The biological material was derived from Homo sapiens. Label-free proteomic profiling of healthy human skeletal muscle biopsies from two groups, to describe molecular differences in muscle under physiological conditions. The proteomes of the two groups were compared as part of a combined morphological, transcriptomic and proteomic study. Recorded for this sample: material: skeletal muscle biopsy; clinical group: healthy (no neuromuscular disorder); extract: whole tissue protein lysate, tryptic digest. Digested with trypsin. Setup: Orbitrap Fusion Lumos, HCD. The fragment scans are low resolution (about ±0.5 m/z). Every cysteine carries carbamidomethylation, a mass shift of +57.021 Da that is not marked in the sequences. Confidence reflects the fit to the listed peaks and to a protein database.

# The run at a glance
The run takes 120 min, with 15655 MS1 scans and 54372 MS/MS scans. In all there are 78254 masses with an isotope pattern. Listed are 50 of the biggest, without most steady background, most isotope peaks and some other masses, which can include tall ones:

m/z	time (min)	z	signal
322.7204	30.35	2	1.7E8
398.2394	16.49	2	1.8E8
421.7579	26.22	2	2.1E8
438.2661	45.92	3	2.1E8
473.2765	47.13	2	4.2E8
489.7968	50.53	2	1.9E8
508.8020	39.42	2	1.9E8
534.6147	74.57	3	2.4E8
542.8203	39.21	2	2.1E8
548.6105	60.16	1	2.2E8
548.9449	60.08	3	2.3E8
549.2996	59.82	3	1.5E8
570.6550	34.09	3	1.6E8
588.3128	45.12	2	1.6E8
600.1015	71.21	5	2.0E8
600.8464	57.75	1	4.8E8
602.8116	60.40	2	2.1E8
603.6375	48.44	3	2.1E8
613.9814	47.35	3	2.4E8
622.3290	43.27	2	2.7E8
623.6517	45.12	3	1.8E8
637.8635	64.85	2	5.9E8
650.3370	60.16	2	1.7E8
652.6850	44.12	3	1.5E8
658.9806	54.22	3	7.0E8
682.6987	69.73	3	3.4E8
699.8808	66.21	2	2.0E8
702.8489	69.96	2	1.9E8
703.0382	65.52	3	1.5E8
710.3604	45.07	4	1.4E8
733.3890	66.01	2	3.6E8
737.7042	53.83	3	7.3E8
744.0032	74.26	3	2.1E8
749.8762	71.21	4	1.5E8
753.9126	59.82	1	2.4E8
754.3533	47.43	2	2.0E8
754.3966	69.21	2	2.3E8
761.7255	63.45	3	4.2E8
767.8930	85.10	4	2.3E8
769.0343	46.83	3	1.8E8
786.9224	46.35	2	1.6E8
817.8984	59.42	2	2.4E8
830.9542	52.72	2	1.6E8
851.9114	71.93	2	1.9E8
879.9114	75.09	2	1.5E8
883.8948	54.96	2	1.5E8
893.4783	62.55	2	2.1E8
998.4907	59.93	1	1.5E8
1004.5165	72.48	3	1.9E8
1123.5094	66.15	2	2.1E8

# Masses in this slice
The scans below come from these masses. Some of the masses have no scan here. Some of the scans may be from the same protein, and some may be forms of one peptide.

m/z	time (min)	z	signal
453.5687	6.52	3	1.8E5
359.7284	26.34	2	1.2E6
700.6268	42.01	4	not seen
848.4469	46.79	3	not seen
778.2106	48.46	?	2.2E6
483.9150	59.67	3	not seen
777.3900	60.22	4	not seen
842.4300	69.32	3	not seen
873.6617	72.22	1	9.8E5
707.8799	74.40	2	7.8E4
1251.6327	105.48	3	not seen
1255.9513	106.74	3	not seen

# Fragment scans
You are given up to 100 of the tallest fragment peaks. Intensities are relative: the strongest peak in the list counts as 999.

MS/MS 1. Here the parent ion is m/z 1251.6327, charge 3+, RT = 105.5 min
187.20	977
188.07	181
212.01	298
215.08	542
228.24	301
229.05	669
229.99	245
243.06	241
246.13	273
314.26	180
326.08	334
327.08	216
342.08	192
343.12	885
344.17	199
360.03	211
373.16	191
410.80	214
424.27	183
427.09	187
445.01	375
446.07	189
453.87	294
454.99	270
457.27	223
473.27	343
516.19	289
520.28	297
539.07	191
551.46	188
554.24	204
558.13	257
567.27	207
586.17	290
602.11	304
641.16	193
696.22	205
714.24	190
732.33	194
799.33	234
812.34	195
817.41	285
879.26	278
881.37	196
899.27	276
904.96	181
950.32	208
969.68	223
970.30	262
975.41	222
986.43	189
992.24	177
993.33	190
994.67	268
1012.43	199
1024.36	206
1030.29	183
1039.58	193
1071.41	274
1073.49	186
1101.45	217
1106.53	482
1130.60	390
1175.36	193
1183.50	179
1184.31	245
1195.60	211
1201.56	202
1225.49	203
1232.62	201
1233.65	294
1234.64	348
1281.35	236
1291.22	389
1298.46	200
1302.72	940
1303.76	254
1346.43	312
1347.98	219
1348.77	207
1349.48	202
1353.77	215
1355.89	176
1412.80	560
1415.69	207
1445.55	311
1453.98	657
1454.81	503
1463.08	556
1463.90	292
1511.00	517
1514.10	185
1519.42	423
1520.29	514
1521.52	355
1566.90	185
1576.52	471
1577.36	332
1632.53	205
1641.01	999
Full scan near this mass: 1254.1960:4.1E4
Fragment ions: 187.20 = a2, 215.08 = b2, 246.13 = y2, 342.08 = y3-H2O, 360.03 = y3, 427.09 = b4-H2O, 445.01 = b4, 473.27 = y4, 558.13 = b5, 602.11 = y5, 881.37 = b16^2+, 899.27 = b8-H2O, 1012.43 = b9-H2O, 1030.29 = b9, 1039.58 = y9-H2O, 1101.45 = b10, 1183.50 = y20^2+, 1184.31 = b21^2+, 1234.64 = b22^2+, 1291.22 = b23^2+, 1412.80 = b25^2+, 1463.08 = b26^2+, 1576.52 = b28^2+, 1641.01 = b29^2+
Best hit: TIDDLEETLASAKEEN[+0.9840]VEIHQTLDQTLLELNNL
Certainty: low
Other possibilities: TIDDLEETLASAKEENVEIHQ[+0.9840]TLDQTLLELNNL [very low]
The site of the modification is ambiguous.
Source protein: Isoform 2 of Tropomyosin beta chain (TPM2, P07951-2) (or a close relative)

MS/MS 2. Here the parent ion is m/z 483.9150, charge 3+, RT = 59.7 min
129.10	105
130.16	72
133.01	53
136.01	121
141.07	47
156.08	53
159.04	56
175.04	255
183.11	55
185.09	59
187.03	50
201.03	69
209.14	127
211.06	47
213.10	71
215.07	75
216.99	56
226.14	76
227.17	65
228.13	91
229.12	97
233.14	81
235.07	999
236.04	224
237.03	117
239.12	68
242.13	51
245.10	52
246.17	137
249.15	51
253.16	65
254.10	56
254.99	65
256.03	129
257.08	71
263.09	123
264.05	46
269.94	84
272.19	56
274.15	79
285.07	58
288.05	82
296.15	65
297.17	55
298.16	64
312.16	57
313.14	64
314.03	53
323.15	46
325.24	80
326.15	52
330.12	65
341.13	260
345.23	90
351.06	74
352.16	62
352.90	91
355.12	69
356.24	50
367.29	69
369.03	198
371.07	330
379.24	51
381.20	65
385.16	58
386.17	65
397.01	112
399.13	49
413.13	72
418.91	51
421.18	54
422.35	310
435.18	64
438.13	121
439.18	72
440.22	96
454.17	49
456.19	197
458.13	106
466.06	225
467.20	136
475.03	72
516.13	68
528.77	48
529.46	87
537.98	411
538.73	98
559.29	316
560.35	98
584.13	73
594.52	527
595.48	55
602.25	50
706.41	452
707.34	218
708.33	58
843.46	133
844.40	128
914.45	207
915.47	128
Fragment ions: 175.04 = y1, 228.13 = y2-H2O, 229.12 = y2-NH3, 235.07 = a2, 245.10 = b2-H2O, 246.17 = y2, 263.09 = b2, 345.23 = y3, 422.35 = y7^2+, 440.22 = y4-H2O, 458.13 = y8^2+ or y4, 537.98 = y9^2+, 559.29 = y5, 560.35 = y5 isotope, 594.52 = y10^2+, 706.41 = y6, 707.34 = y6 isotope, 843.46 = y7, 914.45 = y8, 915.47 = y8 isotope
Best hit: DFICAHFTLVAR
Certainty: high
Source protein: Kelch-like protein 40 (KLHL40, Q2TBA0)

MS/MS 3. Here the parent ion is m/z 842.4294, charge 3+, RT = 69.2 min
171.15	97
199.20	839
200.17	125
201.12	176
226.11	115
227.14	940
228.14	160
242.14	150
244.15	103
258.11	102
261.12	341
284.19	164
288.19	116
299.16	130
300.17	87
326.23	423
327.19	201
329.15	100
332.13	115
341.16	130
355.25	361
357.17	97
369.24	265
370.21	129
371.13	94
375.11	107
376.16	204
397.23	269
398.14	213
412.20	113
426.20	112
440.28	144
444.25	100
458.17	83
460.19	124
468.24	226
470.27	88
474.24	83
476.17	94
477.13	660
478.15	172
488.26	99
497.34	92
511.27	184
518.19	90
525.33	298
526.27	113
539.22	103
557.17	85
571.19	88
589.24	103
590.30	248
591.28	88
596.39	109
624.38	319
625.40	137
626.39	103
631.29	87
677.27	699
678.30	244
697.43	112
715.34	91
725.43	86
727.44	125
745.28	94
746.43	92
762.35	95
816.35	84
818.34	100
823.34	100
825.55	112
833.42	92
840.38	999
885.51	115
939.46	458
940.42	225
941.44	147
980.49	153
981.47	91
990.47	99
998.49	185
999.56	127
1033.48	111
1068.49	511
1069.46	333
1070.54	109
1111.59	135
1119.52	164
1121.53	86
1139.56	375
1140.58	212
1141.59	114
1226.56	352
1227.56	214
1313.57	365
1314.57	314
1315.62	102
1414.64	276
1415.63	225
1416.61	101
Fragment ions: 199.20 = a2, 227.14 = b2, 244.15 = y2-NH3, 261.12 = y2, 326.23 = b3, 369.24 = a4, 376.16 = y3, 397.23 = b4, 440.28 = a5, 460.19 = y4-NH3, 468.24 = b5, 470.27 = y8^2+, 477.13 = y4, 478.15 = y4 isotope, 497.34 = a6, 525.33 = b6, 526.27 = b6 isotope, 590.30 = y5, 591.28 = y5 isotope, 596.39 = a7, 624.38 = b7, 625.40 = b7 isotope, 677.27 = y6, 678.30 = y6 isotope, 697.43 = a8, 725.43 = b8, 823.34 = y7-NH3, 840.38 = y7, 939.46 = y8, 940.42 = y8 isotope, 980.49 = b11-H2O, 981.47 = b11-H2O isotope, 998.49 = b11, 999.56 = b11 isotope, 1068.49 = y9, 1069.46 = y9 isotope, 1111.59 = b12, 1121.53 = y10-H2O, 1139.56 = y10, 1140.58 = y10 isotope, 1226.56 = y11, 1227.56 = y11 isotope, 1313.57 = y12, 1314.57 = y12 isotope, 1414.64 = y13, 1415.63 = y13 isotope
Best hit: IIVAAGVTDTGLTSSAEVYSITDNK
Certainty: fairly high
Source protein: Kelch-like protein 40 (KLHL40, Q2TBA0)

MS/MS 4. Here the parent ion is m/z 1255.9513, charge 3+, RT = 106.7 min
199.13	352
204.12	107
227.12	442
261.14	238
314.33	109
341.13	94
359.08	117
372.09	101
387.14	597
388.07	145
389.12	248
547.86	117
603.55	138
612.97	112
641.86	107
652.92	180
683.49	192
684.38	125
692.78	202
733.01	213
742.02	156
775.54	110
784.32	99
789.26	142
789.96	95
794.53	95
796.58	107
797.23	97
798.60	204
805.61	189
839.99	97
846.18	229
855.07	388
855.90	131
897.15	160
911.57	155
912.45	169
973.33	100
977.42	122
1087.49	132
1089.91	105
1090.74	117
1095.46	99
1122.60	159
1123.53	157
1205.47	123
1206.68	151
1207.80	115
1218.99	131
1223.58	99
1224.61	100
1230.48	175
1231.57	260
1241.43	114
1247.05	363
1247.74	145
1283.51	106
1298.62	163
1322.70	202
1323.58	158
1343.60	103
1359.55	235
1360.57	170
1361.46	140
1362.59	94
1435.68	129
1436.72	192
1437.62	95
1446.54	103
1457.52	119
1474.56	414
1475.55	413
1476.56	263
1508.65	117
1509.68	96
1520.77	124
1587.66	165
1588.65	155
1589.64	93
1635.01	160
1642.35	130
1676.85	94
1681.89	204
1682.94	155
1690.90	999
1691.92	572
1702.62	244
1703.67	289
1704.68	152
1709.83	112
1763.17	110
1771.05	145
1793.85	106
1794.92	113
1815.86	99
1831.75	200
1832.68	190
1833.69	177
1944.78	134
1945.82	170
Fragment ions: nothing assigned
Best hit: no reliable match

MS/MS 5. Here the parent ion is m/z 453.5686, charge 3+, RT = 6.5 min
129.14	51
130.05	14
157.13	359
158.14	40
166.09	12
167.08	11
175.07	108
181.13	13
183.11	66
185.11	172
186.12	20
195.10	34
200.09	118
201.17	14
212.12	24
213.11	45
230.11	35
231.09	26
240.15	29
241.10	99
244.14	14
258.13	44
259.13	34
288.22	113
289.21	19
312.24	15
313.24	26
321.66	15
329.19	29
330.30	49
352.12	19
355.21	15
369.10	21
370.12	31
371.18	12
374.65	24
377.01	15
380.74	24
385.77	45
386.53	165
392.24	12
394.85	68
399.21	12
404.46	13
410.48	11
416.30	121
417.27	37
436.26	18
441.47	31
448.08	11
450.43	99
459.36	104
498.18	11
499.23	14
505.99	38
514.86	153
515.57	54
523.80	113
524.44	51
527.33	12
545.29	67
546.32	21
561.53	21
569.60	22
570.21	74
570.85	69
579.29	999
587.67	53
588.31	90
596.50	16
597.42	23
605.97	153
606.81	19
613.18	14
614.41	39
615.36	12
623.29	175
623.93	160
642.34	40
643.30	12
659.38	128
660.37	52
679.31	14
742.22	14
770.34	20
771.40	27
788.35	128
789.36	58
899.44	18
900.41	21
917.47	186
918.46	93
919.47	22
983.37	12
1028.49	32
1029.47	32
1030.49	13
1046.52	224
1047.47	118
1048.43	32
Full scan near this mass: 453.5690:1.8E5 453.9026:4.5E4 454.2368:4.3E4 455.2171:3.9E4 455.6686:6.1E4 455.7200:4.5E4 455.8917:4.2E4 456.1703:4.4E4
Fragment ions: 157.13 = a2 or y1-H2O, 175.07 = y1, 185.11 = b2, 288.22 = y2, 313.24 = b3, 330.30 = y5^2+, 394.85 = y6^2+, 416.30 = y3, 417.27 = y3 isotope, 450.43 = y7-H2O^2+, 459.36 = y7^2+, 514.86 = y8-H2O^2+, 523.80 = y8^2+, 545.29 = y4, 546.32 = y4 isotope, 623.29 = y10^2+, 642.34 = y5-NH3, 643.30 = y5-NH3 isotope, 659.38 = y5, 660.37 = y5 isotope, 771.40 = y6-NH3, 788.35 = y6, 789.36 = y6 isotope, 900.41 = y7-NH3, 917.47 = y7, 918.46 = y7 isotope, 1028.49 = y8-H2O, 1029.47 = y8-NH3, 1030.49 = y8-NH3 isotope, 1046.52 = y8, 1047.47 = y8 isotope
Best hit: LAQEEENEKLR
Certainty: high
Source protein: Ankyrin repeat domain-containing protein 2 (ANKRD2, Q9GZV1)

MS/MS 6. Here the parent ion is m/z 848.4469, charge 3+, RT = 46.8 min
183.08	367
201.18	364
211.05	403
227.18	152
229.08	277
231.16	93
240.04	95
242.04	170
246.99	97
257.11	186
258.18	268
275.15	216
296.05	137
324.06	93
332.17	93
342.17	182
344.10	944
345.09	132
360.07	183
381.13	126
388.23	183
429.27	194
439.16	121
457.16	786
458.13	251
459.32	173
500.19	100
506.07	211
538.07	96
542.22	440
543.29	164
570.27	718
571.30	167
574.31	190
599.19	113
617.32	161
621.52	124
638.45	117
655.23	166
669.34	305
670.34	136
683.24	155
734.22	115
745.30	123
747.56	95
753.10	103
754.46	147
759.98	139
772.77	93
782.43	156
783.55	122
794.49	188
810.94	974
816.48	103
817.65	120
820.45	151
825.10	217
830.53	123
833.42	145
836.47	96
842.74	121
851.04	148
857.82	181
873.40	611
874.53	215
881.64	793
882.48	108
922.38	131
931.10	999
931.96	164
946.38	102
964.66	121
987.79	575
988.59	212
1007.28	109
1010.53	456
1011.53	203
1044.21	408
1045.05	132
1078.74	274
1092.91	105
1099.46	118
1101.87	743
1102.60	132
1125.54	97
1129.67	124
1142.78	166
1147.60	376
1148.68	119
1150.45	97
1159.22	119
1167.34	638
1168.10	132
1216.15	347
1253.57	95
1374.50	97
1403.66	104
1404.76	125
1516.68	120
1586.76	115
Fragment ions: 183.08 = a2, 211.05 = b2, 257.11 = y2-H2O, 275.15 = y2, 342.17 = b3, 388.23 = y3, 439.16 = b4-H2O, 457.16 = b4, 458.13 = b4 isotope, 570.27 = b5, 571.30 = b5 isotope, 574.31 = y11^2+, 617.32 = y6, 638.45 = y12^2+, 745.30 = y7, 754.46 = a7, 782.43 = b7, 810.94 = y22^3+, 816.48 = y8, 825.10 = y15^2+, 842.74 = p-H2O^3+, 873.40 = y9, 874.53 = y9 isotope, 881.64 = y16^2+, 931.10 = y17^2+, 987.79 = y18^2+, 1010.53 = y10, 1011.53 = y10 isotope, 1044.21 = y19^2+, 1078.74 = b20^2+, 1101.87 = y20^2+, 1147.60 = y11, 1148.68 = y11 isotope, 1167.34 = y21^2+, 1404.76 = y13
Best hit: LPMDLLVLEDEKHHGAQSAALQK
Certainty: high
Source protein: Ankyrin repeat domain-containing protein 2 (ANKRD2, Q9GZV1)

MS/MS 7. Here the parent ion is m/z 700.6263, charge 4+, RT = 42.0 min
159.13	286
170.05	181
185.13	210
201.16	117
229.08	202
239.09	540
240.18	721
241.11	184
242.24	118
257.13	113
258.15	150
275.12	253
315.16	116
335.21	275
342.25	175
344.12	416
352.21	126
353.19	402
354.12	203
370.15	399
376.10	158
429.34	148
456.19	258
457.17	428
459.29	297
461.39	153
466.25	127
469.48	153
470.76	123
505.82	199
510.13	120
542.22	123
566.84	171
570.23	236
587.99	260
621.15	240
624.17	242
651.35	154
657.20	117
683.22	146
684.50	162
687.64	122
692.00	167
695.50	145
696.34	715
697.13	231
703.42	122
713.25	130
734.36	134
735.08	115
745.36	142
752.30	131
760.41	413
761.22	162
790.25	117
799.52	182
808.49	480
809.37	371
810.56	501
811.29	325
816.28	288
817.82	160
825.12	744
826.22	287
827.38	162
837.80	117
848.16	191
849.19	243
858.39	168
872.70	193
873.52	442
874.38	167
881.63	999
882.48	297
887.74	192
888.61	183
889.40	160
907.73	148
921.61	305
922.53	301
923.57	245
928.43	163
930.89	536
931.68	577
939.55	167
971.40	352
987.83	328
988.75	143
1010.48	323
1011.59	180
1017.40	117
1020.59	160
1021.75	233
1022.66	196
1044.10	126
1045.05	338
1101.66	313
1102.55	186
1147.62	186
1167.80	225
Compared with scan 6, the neutral mass is about 256.16 Da heavier. Shared peaks include that scan's y10, y11, y15^2+, y16^2+, y17^2+, y18^2+, y19^2+ and y20^2+. Shifted by that mass: that scan's b4 to 713.25 (b6 here).
Fragment ions: 229.08 = a2, 239.09 = b2-H2O, 257.13 = b2 or y2-H2O, 275.12 = y2, 342.25 = a3, 352.21 = b3-H2O, 370.15 = b3, 459.29 = y4, 713.25 = b6, 745.36 = y7, 760.41 = y14^2+, 816.28 = y8, 825.12 = y15^2+, 873.52 = y9, 874.38 = y9 isotope, 881.63 = y16^2+, 930.89 = y17^2+, 939.55 = b8, 987.83 = y18^2+, 1010.48 = y10, 1011.59 = y10 isotope, 1020.59 = b9-H2O, 1044.10 = y19^2+, 1101.66 = y20^2+, 1147.62 = y11
Best hit: QKLPMDLLVLEDEKHHGAQSAALQK
Certainty: high
Source protein: Ankyrin repeat domain-containing protein 2 (ANKRD2, Q9GZV1)

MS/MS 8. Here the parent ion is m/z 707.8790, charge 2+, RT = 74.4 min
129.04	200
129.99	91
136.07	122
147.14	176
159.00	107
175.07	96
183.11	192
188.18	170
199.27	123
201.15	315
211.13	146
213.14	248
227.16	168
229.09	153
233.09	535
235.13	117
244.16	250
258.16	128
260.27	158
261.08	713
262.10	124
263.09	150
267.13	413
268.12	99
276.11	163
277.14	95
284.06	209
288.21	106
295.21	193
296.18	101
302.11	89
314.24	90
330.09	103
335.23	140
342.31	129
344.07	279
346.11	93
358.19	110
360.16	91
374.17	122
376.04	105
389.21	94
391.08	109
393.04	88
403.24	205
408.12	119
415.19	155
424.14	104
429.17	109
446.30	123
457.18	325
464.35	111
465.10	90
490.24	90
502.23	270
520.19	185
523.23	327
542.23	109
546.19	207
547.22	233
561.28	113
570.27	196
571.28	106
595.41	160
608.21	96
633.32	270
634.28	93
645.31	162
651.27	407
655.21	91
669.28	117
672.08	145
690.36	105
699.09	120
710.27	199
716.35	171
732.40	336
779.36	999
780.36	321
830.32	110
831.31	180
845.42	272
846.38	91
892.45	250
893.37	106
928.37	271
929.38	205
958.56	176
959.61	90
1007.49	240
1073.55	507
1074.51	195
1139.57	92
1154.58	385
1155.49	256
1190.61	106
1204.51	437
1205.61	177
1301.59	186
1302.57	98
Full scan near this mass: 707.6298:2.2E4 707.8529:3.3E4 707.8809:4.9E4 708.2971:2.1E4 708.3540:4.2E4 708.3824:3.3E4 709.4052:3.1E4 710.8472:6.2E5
Against scan 6, this peptide measures about 1128.58 Da lighter. Recurring here: that scan's b2, b3, b4 and b5. Moved by the same mass: scan 6's y13 to 276.11 (y2 here).
Fragment ions: 129.04 = y1-H2O, 147.14 = y1, 183.11 = a2, 211.13 = b2, 258.16 = y2-H2O, 276.11 = y2, 314.24 = a3, 342.31 = b3, 374.17 = y3-NH3, 391.08 = y3, 429.17 = a4, 457.18 = b4, 502.23 = y4-H2O, 520.19 = y4, 542.23 = a5, 570.27 = b5, 633.32 = y5, 634.28 = y5 isotope, 651.27 = y11^2+, 699.09 = p-H2O^2+, 732.40 = y6, 845.42 = y7, 846.38 = y7 isotope, 958.56 = y8, 959.61 = y8 isotope, 1073.55 = y9, 1074.51 = y9 isotope, 1139.57 = b10, 1204.51 = y10, 1205.61 = y10 isotope, 1301.59 = y11, 1302.57 = y11 isotope
Best hit: LPMDLLVLEDEK
Certainty: high
Source protein: Ankyrin repeat domain-containing protein 2 (ANKRD2, Q9GZV1)

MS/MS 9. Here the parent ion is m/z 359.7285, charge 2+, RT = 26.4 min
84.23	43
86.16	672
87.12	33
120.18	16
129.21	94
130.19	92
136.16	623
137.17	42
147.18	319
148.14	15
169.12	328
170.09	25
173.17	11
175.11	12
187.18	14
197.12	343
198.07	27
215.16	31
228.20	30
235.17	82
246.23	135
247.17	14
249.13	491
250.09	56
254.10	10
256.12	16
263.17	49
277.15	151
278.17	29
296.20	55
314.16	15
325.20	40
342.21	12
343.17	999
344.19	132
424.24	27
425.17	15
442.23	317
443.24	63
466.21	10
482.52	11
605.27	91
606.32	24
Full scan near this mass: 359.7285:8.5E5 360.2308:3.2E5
Fragment ions: nothing assigned
Best hit: unassigned

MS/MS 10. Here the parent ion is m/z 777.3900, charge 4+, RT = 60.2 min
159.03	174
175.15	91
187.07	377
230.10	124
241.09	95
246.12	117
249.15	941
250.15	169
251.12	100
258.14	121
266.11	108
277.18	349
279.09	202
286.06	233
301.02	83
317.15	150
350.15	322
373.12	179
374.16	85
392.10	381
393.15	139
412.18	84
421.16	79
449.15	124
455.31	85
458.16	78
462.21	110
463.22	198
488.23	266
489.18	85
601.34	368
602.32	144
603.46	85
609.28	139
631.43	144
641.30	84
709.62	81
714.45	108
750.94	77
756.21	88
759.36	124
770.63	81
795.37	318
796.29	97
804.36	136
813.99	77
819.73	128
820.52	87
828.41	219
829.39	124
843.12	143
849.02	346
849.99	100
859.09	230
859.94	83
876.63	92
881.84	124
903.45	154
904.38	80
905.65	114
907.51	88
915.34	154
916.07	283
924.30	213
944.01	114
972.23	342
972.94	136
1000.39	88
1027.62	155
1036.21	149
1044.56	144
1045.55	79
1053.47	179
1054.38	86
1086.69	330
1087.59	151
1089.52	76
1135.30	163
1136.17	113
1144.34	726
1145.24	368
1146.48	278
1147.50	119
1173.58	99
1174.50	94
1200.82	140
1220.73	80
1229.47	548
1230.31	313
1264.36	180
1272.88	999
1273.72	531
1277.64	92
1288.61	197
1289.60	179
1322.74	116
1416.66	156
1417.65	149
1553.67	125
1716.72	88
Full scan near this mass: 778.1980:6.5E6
Fragment ions: 175.15 = y1, 246.12 = y2, 249.15 = a2, 277.18 = b2, 392.10 = b3, 393.15 = b3 isotope, 463.22 = b4, 488.23 = y4, 489.18 = y4 isotope, 601.34 = y5, 602.32 = y5 isotope, 714.45 = y6, 828.41 = y7, 829.39 = y7 isotope, 849.02 = y22^3+, 859.09 = y14^2+, 915.34 = y15^2+, 972.23 = y16^2+, 1044.56 = y9, 1045.55 = y9 isotope, 1086.69 = y18^2+, 1144.34 = y19^2+, 1173.58 = y10, 1220.73 = y21-H2O^2+, 1229.47 = y21^2+, 1272.88 = y22^2+, 1277.64 = b12, 1288.61 = y11, 1289.60 = y11 isotope, 1322.74 = y23^2+, 1416.66 = y12, 1417.65 = y12 isotope, 1553.67 = y13 or b14, 1716.72 = y14
Best hit: IYDAVSGIDTQ[+0.9840]IIYHKDESENLLNQAR
Certainty: medium
Other possibilities: IYDAVSGIDTQIIYHKDESENLLNQAR at M+1 [very low]
Source protein: Laminin subunit alpha-4 (LAMA4, Q16363), if the peptide is right

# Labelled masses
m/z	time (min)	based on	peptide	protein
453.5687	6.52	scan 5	LAQEEENEKLR	ANKRD2
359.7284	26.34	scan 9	unlabelled	-
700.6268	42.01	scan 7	QKLPMDLLVLEDEKHHGAQSAALQK	ANKRD2
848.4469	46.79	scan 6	LPMDLLVLEDEKHHGAQSAALQK	ANKRD2
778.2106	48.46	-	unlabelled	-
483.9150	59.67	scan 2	DFICAHFTLVAR	KLHL40
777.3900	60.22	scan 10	IYDAVSGIDTQ[+0.9840]IIYHKDESENLLNQAR (uncertain)	LAMA4, if the peptide is right
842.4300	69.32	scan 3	IIVAAGVTDTGLTSSAEVYSITDNK	KLHL40
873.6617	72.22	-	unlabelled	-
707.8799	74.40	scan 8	LPMDLLVLEDEK	ANKRD2
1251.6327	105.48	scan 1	TIDDLEETLASAKEEN[+0.9840]VEIHQTLDQTLLELNNL (site uncertain)	TPM2 (or a close relative)
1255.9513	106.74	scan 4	unlabelled	-

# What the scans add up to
- Scans 2 and 3: 2 peptides of Kelch-like protein 40 (KLHL40, Q2TBA0). These scans cover residues 154-165 and 512-536 of its 621 residues.
- Scans 5, 6, 7 and 8: 4 peptides of Ankyrin repeat domain-containing protein 2 (ANKRD2, Q9GZV1). These scans cover residues 49-59 and 64-88 of its 360 residues.